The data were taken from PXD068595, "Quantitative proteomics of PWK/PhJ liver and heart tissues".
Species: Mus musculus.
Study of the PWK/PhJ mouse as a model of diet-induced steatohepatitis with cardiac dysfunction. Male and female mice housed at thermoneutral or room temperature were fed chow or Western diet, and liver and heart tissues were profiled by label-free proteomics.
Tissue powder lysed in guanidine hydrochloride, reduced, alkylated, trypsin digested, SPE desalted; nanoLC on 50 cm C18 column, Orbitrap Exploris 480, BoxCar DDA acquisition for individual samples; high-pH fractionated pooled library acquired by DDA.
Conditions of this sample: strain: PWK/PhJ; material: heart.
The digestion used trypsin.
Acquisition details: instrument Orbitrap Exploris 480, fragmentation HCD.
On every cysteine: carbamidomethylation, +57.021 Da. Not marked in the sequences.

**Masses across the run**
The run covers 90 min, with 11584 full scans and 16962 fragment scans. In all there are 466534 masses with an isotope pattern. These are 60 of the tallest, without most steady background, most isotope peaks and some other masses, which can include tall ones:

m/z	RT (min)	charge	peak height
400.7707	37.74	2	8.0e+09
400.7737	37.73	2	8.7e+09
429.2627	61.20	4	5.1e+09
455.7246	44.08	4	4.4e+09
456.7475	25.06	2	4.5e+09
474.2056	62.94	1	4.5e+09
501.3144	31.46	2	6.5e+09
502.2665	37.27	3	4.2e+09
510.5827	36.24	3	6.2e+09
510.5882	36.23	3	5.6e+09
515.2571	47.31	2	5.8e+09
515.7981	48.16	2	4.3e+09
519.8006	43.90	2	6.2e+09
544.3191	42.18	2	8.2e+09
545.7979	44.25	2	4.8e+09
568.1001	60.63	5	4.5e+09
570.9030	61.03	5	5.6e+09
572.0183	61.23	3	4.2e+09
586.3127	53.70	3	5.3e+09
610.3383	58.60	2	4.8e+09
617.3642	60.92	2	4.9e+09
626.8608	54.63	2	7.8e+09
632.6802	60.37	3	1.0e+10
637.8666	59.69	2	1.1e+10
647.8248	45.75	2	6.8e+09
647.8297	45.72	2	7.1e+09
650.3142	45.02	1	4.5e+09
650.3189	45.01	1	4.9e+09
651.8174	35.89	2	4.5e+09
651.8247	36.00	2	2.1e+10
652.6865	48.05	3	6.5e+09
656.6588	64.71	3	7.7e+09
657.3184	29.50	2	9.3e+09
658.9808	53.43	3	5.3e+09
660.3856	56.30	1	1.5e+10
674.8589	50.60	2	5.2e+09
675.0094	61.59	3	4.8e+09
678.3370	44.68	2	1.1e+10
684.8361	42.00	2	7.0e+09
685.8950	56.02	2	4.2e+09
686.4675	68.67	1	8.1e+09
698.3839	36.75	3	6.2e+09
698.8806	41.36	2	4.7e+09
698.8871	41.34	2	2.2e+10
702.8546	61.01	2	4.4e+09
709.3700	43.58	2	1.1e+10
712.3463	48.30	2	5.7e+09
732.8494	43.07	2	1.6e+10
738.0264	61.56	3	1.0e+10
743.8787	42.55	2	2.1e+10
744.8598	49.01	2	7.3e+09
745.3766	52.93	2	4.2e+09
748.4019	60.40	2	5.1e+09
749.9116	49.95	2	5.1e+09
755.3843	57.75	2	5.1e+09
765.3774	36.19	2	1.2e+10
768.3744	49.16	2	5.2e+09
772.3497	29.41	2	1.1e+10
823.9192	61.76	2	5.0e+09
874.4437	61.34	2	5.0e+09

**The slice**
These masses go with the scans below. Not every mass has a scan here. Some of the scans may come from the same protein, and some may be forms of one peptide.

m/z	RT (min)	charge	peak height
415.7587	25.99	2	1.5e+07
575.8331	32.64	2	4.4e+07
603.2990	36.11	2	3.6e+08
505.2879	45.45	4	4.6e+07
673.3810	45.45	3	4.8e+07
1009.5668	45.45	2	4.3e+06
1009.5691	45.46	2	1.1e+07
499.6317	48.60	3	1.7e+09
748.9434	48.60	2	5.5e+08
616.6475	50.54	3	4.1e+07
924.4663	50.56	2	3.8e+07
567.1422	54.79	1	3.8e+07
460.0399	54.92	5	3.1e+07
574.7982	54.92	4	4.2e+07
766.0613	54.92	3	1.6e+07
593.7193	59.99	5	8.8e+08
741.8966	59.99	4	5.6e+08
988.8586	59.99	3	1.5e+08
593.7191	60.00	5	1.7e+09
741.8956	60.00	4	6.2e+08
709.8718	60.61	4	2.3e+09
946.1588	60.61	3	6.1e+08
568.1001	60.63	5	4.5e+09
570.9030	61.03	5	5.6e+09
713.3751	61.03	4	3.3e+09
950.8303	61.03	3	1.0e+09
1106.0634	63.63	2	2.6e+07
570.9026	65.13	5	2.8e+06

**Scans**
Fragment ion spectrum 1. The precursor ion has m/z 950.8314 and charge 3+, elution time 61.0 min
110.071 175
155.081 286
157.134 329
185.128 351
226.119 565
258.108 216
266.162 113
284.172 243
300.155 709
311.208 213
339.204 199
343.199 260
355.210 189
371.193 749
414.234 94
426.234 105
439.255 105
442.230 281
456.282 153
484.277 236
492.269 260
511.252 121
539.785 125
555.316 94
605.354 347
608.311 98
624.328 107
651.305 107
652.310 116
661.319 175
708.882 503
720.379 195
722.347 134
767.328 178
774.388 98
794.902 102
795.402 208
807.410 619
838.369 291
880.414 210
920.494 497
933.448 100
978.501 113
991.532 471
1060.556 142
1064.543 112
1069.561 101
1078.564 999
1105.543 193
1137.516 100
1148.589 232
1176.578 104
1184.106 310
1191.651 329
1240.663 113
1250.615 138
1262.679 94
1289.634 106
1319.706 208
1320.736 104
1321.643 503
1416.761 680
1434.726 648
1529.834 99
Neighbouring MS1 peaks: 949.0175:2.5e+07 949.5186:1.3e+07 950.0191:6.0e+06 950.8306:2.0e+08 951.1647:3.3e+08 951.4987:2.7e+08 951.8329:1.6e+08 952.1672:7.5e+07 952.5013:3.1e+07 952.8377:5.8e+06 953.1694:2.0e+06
Potential peptides:
* IADALASAAGHLDDLPGALSALSDLHAHK [99%]
Protein: a variant or close relative of Hemoglobin subunit alpha (Hba, P01942)
Peak identities: 284.172 = y2; 355.210 = y3; 492.269 = y4; 605.354 = y5; 720.379 = y6; 807.410 = y7; 920.494 = y8; 991.532 = y9; 1078.564 = y10; 539.785 = y10++; 1191.651 = y11; 1262.679 = y12; 1319.706 = y13; 1416.761 = y14; 708.882 = y14++; 1529.834 = y15; 1069.561 = y21++; 1148.589 = y23++; 1184.106 = y24++; 185.128 = b2; 300.155 = b3; 371.193 = b4; 484.277 = b5; 555.316 = b6; 978.501 = b11; 1321.643 = b14; 661.319 = b14++; 1434.726 = b15; 794.902 = b17++; 266.162 = y2-H2O; 1060.556 = y10-H2O; 157.134 = a2; 343.199 = a4; 456.282 = a5; 155.081 = int PG; 226.119 = int PGA; 258.108 = int ADA; 339.204 = int LPGA; 426.234 = int PGALS; 110.071 = immonium H

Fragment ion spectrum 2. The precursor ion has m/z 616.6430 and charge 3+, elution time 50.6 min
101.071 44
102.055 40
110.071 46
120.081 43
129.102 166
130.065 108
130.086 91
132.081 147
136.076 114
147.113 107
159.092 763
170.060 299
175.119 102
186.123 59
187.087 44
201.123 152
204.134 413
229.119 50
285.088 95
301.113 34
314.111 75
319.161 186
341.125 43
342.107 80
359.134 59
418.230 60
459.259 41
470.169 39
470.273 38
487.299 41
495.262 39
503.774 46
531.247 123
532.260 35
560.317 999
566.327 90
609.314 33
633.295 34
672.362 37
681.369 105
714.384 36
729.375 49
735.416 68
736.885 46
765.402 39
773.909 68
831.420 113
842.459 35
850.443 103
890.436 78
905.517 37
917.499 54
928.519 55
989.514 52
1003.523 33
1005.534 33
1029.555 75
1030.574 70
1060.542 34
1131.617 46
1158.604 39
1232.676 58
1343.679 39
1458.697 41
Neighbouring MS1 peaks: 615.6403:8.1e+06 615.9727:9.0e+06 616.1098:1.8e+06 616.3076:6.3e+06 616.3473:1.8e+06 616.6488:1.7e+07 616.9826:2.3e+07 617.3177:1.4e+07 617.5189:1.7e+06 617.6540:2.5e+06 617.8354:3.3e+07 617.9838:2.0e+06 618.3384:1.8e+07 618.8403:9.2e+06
Potential peptides:
* WN[Deamidated]GQETTLTRELVDGK [90%]
Protein: Fatty acid-binding protein, heart (Fabp3, P11404)
Peak identities: 147.113 = y1; 204.134 = y2; 319.161 = y3; 418.230 = y4; 917.499 = y8; 459.259 = y8++; 1030.574 = y9; 1131.617 = y10; 566.327 = y10++; 1232.676 = y11; 681.369 = y12++; 773.909 = y14++; 831.420 = y15++; 359.134 = b3; 129.102 = y1-H2O; 130.086 = y1-NH3; 186.123 = y2-H2O; 672.362 = y12-H2O++; 736.885 = y13-NH3++; 765.402 = y14-NH3++; 285.088 = b2-NH3; 341.125 = b3-H2O; 342.107 = b3-NH3; 470.169 = b4-NH3; 301.113 = int N[Deamidated]GQ; 101.071 = immonium Q; 102.055 = immonium E; 159.092 = immonium W

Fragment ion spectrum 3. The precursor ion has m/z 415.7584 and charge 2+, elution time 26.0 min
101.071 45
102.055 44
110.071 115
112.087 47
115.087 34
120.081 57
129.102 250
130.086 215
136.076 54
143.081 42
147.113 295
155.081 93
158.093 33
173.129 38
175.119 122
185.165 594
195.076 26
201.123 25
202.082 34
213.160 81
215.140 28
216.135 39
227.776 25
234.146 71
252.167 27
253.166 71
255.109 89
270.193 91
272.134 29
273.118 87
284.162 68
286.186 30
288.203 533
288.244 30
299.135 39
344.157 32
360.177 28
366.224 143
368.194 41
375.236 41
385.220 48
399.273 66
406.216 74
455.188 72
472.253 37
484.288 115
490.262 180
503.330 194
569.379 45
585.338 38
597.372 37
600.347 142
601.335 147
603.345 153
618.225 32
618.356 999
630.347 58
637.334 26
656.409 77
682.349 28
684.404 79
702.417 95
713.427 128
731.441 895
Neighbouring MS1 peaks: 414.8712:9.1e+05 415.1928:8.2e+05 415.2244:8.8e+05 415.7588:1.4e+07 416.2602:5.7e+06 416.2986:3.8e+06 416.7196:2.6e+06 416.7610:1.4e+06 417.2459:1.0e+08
Potential peptides:
* VIDRLSK [99%]
Protein: Collagen alpha-1(VI) chain (Col6a1, Q04857)
Peak identities: 147.113 = y1; 234.146 = y2; 503.330 = y4; 252.167 = y4++; 618.356 = y5; 731.441 = y6; 366.224 = y6++; 213.160 = b2; 484.288 = b4; 597.372 = b5; 684.404 = b6; 129.102 = y1-H2O; 130.086 = y1-NH3; 216.135 = y2-H2O; 600.347 = y5-H2O; 601.335 = y5-NH3; 713.427 = y6-H2O; 185.165 = a2; 569.379 = a5; 656.409 = a6; 173.129 = int LS-CO; 201.123 = int LS; 270.193 = int RL; 272.134 = int DR; 385.220 = int IDR; 472.253 = int DRLS; 112.087 = immonium R-NH3

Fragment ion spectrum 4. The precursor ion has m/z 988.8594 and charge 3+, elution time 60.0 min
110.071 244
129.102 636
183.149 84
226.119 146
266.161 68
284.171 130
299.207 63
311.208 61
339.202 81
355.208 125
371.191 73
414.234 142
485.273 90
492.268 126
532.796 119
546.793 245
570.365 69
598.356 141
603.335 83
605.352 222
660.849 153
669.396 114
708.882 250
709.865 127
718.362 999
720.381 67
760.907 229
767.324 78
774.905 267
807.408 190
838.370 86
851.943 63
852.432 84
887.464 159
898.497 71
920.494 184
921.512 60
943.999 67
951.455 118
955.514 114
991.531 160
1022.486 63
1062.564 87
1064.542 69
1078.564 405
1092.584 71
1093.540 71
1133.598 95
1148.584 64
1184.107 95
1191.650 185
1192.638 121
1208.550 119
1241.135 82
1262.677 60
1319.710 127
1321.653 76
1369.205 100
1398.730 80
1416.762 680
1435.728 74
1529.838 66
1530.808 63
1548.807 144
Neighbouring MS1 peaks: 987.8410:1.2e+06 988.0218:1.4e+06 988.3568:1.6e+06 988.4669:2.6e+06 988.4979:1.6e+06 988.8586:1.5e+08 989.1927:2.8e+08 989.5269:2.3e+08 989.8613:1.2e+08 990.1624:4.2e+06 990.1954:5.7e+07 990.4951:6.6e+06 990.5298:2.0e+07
Potential peptides:
* KVADALASAAGHLDDLPGALSALSDLHAHK [99%]
Protein: Hemoglobin subunit alpha (Hba, P01942) (or a close relative)
Peak identities: 284.171 = y2; 355.208 = y3; 492.268 = y4; 605.352 = y5; 720.381 = y6; 807.408 = y7; 920.494 = y8; 991.531 = y9; 1078.564 = y10; 1191.650 = y11; 1262.677 = y12; 1319.710 = y13; 1416.762 = y14; 708.882 = y14++; 1529.838 = y15; 1148.584 = y23++; 1184.107 = y24++; 1369.205 = y28++; 299.207 = b3; 414.234 = b4; 485.273 = b5; 598.356 = b6; 669.396 = b7; 898.497 = b10; 955.514 = b11; 1092.584 = b12; 546.793 = b12++; 603.335 = b13++; 660.849 = b14++; 1435.728 = b15; 718.362 = b15++; 1548.807 = b16; 774.905 = b16++; 851.943 = b18++; 887.464 = b19++; 943.999 = b20++; 129.102 = y1-H2O; 266.161 = y2-H2O; 1398.730 = y14-H2O; 1530.808 = b16-H2O; 570.365 = a6; 226.119 = int PGA; 339.202 = int LPGA; 371.191 = int ADAL; 110.071 = immonium H

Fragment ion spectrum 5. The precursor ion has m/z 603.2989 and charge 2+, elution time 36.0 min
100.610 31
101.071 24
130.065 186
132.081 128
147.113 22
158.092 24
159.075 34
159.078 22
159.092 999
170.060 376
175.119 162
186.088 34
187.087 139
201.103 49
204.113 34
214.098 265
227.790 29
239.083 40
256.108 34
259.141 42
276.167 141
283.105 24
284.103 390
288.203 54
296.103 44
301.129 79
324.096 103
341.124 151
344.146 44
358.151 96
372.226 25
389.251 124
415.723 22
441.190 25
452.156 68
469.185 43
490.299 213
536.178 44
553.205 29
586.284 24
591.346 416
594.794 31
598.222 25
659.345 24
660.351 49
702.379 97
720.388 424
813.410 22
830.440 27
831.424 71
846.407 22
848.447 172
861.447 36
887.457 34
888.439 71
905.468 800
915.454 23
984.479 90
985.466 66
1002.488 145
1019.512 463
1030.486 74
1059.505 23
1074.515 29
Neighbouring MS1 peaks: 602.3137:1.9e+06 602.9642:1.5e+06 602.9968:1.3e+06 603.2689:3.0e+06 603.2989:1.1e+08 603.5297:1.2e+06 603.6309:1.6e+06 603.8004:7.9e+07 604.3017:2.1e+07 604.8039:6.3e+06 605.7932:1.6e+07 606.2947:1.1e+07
Potential peptides:
* WNGQETTLTR [99%]
Protein: Fatty acid-binding protein, heart (Fabp3, P11404)
Peak identities: 175.119 = y1; 276.167 = y2; 389.251 = y3; 490.299 = y4; 591.346 = y5; 720.388 = y6; 848.447 = y7; 905.468 = y8; 1019.512 = y9; 301.129 = b2; 358.151 = b3; 158.092 = y1-NH3; 259.141 = y2-NH3; 372.226 = y3-NH3; 702.379 = y6-H2O; 830.440 = y7-H2O; 831.424 = y7-NH3; 415.723 = y7-H2O++; 887.457 = y8-H2O; 888.439 = y8-NH3; 1002.488 = y9-NH3; 284.103 = b2-NH3; 341.124 = b3-NH3; 469.185 = b4-NH3; 598.222 = b5-NH3; 186.088 = int GQ; 101.071 = immonium Q; 159.092 = immonium W

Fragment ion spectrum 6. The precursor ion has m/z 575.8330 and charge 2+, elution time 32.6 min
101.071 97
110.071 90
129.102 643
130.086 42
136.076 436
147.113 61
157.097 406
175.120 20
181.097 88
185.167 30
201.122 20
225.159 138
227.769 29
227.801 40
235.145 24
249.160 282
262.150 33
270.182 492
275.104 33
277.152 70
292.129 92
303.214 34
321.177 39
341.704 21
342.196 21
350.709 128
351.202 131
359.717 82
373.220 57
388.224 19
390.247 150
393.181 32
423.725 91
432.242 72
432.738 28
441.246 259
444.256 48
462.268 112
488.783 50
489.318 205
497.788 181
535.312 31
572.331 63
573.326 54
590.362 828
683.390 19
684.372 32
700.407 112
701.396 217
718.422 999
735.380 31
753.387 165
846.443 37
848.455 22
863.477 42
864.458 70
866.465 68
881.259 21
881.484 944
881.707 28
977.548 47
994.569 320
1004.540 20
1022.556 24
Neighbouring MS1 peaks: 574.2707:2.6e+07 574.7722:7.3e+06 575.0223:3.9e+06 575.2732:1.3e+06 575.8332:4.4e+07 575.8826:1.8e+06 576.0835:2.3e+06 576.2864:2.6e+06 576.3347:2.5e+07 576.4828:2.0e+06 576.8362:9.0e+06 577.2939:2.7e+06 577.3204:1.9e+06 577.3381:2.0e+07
Potential peptides:
* GVLYQTVSRK [99%]
Protein: Collagen alpha-1(VI) chain (Col6a1, Q04857)
Peak identities: 147.113 = y1; 303.214 = y2; 390.247 = y3; 489.318 = y4; 590.362 = y5; 718.422 = y6; 359.717 = y6++; 881.484 = y7; 441.246 = y7++; 994.569 = y8; 497.788 = y8++; 157.097 = b2; 270.182 = b3; 848.455 = b8; 130.086 = y1-NH3; 373.220 = y3-NH3; 700.407 = y6-H2O; 701.396 = y6-NH3; 350.709 = y6-H2O++; 351.202 = y6-NH3++; 863.477 = y7-H2O; 864.458 = y7-NH3; 432.242 = y7-H2O++; 432.738 = y7-NH3++; 977.548 = y8-NH3; 488.783 = y8-H2O++; 129.102 = a2; 201.122 = int TV; 292.129 = int YQ; 444.256 = int TVSR; 101.071 = immonium Q; 136.076 = immonium Y

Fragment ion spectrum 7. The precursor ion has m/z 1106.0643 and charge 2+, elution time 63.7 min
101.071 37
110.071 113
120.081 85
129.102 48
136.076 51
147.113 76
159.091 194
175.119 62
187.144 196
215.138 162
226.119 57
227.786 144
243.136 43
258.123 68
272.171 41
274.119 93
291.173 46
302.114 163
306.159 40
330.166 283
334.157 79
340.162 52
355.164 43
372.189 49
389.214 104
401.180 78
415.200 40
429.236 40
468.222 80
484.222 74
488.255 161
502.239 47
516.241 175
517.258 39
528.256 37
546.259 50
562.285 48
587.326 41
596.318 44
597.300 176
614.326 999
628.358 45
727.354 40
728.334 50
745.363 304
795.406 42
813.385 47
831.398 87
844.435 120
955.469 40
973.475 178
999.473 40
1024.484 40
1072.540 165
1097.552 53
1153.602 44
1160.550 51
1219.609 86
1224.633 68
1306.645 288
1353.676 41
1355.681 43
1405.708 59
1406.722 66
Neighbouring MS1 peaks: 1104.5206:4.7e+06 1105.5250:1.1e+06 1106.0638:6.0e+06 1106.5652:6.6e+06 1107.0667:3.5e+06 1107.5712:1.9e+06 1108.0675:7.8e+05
Potential peptides: unknown

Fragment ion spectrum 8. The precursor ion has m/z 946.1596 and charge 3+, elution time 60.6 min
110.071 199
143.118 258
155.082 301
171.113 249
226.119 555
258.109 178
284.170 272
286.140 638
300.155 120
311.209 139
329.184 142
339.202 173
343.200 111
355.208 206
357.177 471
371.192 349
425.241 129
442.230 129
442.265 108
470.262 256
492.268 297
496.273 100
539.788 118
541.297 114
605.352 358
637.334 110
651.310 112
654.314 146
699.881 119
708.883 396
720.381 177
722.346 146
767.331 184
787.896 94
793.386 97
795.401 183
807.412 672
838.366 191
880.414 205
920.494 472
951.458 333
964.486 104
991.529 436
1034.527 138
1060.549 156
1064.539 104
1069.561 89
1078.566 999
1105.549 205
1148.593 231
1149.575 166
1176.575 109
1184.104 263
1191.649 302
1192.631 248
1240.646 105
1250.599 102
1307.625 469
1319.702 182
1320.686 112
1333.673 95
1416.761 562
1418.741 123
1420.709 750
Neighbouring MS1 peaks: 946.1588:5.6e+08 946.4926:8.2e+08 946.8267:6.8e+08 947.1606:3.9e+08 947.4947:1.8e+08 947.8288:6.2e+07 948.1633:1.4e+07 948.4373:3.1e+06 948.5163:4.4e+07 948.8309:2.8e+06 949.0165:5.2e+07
Compared with scan 4, the neutral mass is about 128.10 Da lighter. The peaks in common include that scan's y9, y10, y11, y13, y14, y14++, y23++ and y24++. Shifted by that mass: scan 4's b3 to 171.113 (b2 here), b4 to 286.140 (b3 here), b5 to 357.177 (b4 here), b6 to 470.262 (b5 here), b7 to 541.297 (b6 here).
Potential peptides:
* VADALASAAGHLDDLPGALSALSDLHAHK [99%]
Protein: Hemoglobin subunit alpha (Hba, P01942) (or a close relative)
Peak identities: 284.170 = y2; 355.208 = y3; 492.268 = y4; 605.352 = y5; 720.381 = y6; 807.412 = y7; 920.494 = y8; 991.529 = y9; 496.273 = y9++; 1078.566 = y10; 539.788 = y10++; 1191.649 = y11; 1319.702 = y13; 1416.761 = y14; 708.883 = y14++; 1069.561 = y21++; 1148.593 = y23++; 1184.104 = y24++; 1240.646 = y25++; 1333.673 = y27++; 171.113 = b2; 286.140 = b3; 357.177 = b4; 470.262 = b5; 541.297 = b6; 964.486 = b11; 1307.625 = b14; 654.314 = b14++; 1420.709 = b15; 787.896 = b17++; 1060.549 = y10-H2O; 699.881 = y14-H2O++; 143.118 = a2; 329.184 = a4; 442.265 = a5; 1418.741 = precursor++; 155.082 = int PG; 226.119 = int PGA; 258.109 = int ADA; 300.155 = int DAL; 339.202 = int LPGA; 343.200 = int ALAS; 371.192 = int ADAL; 110.071 = immonium H

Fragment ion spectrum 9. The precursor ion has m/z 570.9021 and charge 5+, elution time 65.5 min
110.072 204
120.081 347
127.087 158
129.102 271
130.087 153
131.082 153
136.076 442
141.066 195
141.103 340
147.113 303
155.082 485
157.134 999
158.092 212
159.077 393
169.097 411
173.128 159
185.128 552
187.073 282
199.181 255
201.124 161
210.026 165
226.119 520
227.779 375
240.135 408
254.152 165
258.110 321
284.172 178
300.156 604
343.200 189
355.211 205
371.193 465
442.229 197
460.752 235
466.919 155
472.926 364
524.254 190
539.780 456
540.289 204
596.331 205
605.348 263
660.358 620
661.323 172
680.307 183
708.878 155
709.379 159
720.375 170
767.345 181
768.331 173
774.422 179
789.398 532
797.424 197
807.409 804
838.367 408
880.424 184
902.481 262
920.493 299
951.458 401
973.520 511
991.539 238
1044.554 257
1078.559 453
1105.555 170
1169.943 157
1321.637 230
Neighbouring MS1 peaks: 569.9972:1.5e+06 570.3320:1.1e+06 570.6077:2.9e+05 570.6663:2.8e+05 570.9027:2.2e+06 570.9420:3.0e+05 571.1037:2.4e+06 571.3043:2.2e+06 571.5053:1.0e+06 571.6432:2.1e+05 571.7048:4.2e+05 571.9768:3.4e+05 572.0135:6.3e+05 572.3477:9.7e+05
The same neutral mass as scan 1, at another charge, but 5 min later. The peaks in common include that scan's y5, y6, y7, y8, y9, y10, y10++ and y14++.
Potential peptides:
* IADALASAAGHLDDLPGALSALSDLHAHK [99%]
Protein: a variant or close relative of Hemoglobin subunit alpha (Hba, P01942)
Peak identities: 147.113 = y1; 284.172 = y2; 355.211 = y3; 605.348 = y5; 720.375 = y6; 807.409 = y7; 920.493 = y8; 460.752 = y8++; 991.539 = y9; 1078.559 = y10; 539.780 = y10++; 596.331 = y11++; 660.358 = y13++; 708.878 = y14++; 472.926 = y14+++; 185.128 = b2; 300.156 = b3; 371.193 = b4; 1321.637 = b14; 661.323 = b14++; 129.102 = y1-H2O; 130.087 = y1-NH3; 789.398 = y7-H2O; 902.481 = y8-H2O; 973.520 = y9-H2O; 157.134 = a2; 343.200 = a4; 127.087 = int PG-CO; 131.082 = int AS-CO; 141.066 = int AS-H2O; 155.082 = int PG; 159.077 = int AS; 173.128 = int LS-CO; 187.073 = int AD; 201.124 = int LS; 226.119 = int PGA; 258.110 = int ADA; 110.072 = immonium H; 709.379 = y14++ iso1

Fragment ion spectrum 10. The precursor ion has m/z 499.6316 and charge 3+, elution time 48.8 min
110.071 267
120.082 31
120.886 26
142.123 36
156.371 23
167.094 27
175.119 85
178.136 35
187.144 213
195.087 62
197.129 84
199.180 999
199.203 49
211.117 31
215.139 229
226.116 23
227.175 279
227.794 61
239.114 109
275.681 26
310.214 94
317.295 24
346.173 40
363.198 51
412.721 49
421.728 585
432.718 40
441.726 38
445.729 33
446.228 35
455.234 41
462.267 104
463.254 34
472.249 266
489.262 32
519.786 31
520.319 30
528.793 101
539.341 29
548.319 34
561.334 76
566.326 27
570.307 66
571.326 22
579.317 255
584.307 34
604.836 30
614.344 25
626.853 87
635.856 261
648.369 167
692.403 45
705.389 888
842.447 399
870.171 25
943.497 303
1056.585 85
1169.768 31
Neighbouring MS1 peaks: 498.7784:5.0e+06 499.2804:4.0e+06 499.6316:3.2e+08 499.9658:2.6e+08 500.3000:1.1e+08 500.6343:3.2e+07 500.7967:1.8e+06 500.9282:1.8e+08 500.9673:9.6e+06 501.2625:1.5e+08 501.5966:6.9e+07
Potential peptides:
* LILTLTHGSVVSTR [99%]
Protein: Fatty acid-binding protein, heart (Fabp3, P11404)
Peak identities: 175.119 = y1; 363.198 = y3; 462.267 = y4; 561.334 = y5; 648.369 = y6; 705.389 = y7; 842.447 = y8; 421.728 = y8++; 943.497 = y9; 472.249 = y9++; 1056.585 = y10; 528.793 = y10++; 579.317 = y11++; 635.856 = y12++; 692.403 = y13++; 227.175 = b2; 346.173 = y3-NH3; 412.721 = y8-H2O++; 519.786 = y10-H2O++; 570.307 = y11-H2O++; 626.853 = y12-H2O++; 199.180 = a2; 167.094 = int HG-CO; 187.144 = int LT-CO; 195.087 = int HG; 197.129 = int LT-H2O; 211.117 = int TH-CO; 215.139 = int LT; 239.114 = int TH; 110.071 = immonium H

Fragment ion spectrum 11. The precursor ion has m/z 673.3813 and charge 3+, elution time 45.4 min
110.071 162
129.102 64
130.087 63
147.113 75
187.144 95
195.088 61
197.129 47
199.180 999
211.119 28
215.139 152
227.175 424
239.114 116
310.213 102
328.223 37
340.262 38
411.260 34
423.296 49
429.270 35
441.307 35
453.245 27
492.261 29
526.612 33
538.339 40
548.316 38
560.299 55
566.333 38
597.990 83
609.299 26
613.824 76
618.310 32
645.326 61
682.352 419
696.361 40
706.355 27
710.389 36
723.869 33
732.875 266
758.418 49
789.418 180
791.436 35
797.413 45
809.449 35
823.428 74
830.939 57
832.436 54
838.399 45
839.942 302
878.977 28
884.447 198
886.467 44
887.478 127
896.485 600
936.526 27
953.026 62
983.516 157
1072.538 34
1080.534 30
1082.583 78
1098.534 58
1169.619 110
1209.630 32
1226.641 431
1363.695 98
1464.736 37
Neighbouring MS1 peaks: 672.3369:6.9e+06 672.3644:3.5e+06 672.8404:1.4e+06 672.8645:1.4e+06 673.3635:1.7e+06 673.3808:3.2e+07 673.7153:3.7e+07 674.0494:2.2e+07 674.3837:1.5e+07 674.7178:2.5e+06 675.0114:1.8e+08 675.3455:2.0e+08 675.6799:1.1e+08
Against scan 10, the neutral mass is about 521.25 Da heavier. Shared peaks include scan 10's b2. Moved by the same mass: scan 10's y1 to 696.361 (y5 here), y3 to 884.447 (y7 here), y4 to 983.516 (y8 here), y5 to 1082.583 (y9 here), y6 to 1169.619 (y10 here).
Potential peptides:
* LILTLTHGSVVSTRTYEK [99%]
Protein: Fatty acid-binding protein, heart (Fabp3, P11404)
Peak identities: 147.113 = y1; 696.361 = y5; 797.413 = y6; 884.447 = y7; 983.516 = y8; 492.261 = y8++; 1082.583 = y9; 1169.619 = y10; 1226.641 = y11; 613.824 = y11++; 1363.695 = y12; 682.352 = y12++; 1464.736 = y13; 732.875 = y13++; 789.418 = y14++; 839.942 = y15++; 560.299 = y15+++; 896.485 = y16++; 597.990 = y16+++; 953.026 = y17++; 227.175 = b2; 340.262 = b3; 441.307 = b4; 129.102 = y1-H2O; 130.087 = y1-NH3; 723.869 = y13-H2O++; 830.939 = y15-H2O++; 887.478 = y16-H2O++; 423.296 = b4-H2O; 199.180 = a2; 187.144 = int LT-CO; 195.088 = int HG; 197.129 = int LT-H2O; 211.119 = int TH-CO; 215.139 = int LT; 239.114 = int TH; 310.213 = int ILT-H2O; 328.223 = int ILT; 429.270 = int LTLT; 453.245 = int TLTH; 110.071 = immonium H

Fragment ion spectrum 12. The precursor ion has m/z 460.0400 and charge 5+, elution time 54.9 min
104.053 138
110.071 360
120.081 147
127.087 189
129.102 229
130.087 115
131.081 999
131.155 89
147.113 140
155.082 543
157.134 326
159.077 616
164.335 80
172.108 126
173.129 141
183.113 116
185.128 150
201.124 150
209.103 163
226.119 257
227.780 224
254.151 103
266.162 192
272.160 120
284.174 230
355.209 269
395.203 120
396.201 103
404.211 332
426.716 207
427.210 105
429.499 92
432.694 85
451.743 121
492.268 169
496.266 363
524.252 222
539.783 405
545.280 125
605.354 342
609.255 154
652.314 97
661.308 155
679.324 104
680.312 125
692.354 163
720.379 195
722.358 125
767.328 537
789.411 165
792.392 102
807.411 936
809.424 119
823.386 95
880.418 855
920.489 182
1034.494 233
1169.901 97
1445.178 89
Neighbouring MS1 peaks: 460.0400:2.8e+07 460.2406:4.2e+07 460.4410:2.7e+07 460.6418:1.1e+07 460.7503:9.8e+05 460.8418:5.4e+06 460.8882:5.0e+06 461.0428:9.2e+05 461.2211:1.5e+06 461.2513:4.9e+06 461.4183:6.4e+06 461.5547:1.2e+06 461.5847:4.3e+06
Against scan 8, this peptide measures about 540.29 Da lighter. The peaks in common include scan 8's y3, y4, y5, y6, y7, y8, y9++ and y10++. Moved by the same mass: scan 8's b14 to 767.328 (b8 here), b15 to 880.418 (b9 here).
Potential peptides:
* SAAGHLDDLPGALSALSDLHAHK [99%]
Protein: Hemoglobin subunit alpha (Hba, P01942) (or a close relative)
Peak identities: 147.113 = y1; 284.174 = y2; 355.209 = y3; 492.268 = y4; 605.354 = y5; 720.379 = y6; 807.411 = y7; 404.211 = y7++; 920.489 = y8; 496.266 = y9++; 539.783 = y10++; 159.077 = b2; 652.314 = b7; 767.328 = b8; 880.418 = b9; 1034.494 = b11; 129.102 = y1-H2O; 130.087 = y1-NH3; 266.162 = y2-H2O; 789.411 = y7-H2O; 395.203 = y7-H2O++; 451.743 = y8-H2O++; 131.081 = a2; 127.087 = int PG-CO; 155.082 = int PG; 157.134 = int AL-CO; 173.129 = int LS-CO; 183.113 = int LS-H2O; 185.128 = int AL; 201.124 = int LS; 209.103 = int HA; 226.119 = int PGA; 254.151 = int ALS-H2O; 272.160 = int ALS; 110.071 = immonium H

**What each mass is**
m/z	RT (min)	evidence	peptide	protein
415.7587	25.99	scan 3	VIDRLSK	Col6a1
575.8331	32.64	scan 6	GVLYQTVSRK	Col6a1
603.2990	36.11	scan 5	WNGQETTLTR	Fabp3
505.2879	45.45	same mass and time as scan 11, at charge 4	LILTLTHGSVVSTRTYEK	Fabp3
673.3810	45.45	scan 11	LILTLTHGSVVSTRTYEK	Fabp3
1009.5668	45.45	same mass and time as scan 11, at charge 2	LILTLTHGSVVSTRTYEK	Fabp3
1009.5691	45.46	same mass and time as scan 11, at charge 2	LILTLTHGSVVSTRTYEK	Fabp3
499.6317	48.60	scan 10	LILTLTHGSVVSTR	Fabp3
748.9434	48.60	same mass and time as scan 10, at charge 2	LILTLTHGSVVSTR	Fabp3
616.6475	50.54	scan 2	WN[Deamidated]GQETTLTRELVDGK	Fabp3
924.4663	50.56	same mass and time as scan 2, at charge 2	WN[Deamidated]GQETTLTRELVDGK	Fabp3
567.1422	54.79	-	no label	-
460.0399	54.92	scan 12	SAAGHLDDLPGALSALSDLHAHK	Hba (or a close relative)
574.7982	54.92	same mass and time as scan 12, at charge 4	SAAGHLDDLPGALSALSDLHAHK	Hba (or a close relative)
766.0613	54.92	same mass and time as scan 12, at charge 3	SAAGHLDDLPGALSALSDLHAHK	Hba (or a close relative)
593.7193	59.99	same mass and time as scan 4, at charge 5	KVADALASAAGHLDDLPGALSALSDLHAHK	Hba (or a close relative)
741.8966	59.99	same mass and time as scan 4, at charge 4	KVADALASAAGHLDDLPGALSALSDLHAHK	Hba (or a close relative)
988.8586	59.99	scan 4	KVADALASAAGHLDDLPGALSALSDLHAHK	Hba (or a close relative)
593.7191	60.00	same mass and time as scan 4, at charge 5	KVADALASAAGHLDDLPGALSALSDLHAHK	Hba (or a close relative)
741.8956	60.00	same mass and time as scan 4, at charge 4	KVADALASAAGHLDDLPGALSALSDLHAHK	Hba (or a close relative)
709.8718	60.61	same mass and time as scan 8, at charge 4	VADALASAAGHLDDLPGALSALSDLHAHK	Hba (or a close relative)
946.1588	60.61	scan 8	VADALASAAGHLDDLPGALSALSDLHAHK	Hba (or a close relative)
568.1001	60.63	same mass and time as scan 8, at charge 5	VADALASAAGHLDDLPGALSALSDLHAHK	Hba (or a close relative)
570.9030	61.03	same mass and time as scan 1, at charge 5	IADALASAAGHLDDLPGALSALSDLHAHK	a variant or close relative of Hba
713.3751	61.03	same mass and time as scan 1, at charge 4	IADALASAAGHLDDLPGALSALSDLHAHK	a variant or close relative of Hba
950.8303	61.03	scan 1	IADALASAAGHLDDLPGALSALSDLHAHK	a variant or close relative of Hba
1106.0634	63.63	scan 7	no label	-
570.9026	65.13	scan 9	IADALASAAGHLDDLPGALSALSDLHAHK	a variant or close relative of Hba

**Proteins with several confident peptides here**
- Scans 1, 4, 8, 9 and 12: 4 peptides of Hemoglobin subunit alpha (Hba, P01942) or of its close relatives.
- Scans 2, 5, 10 and 11: 4 peptides of Fatty acid-binding protein, heart (Fabp3, P11404). These scans cover residues 98-131 of its 133 residues.
- Scans 3 and 6: 2 peptides of Collagen alpha-1(VI) chain (Col6a1, Q04857). These scans cover residues 640-646 and 1012-1021 of its 1025 residues.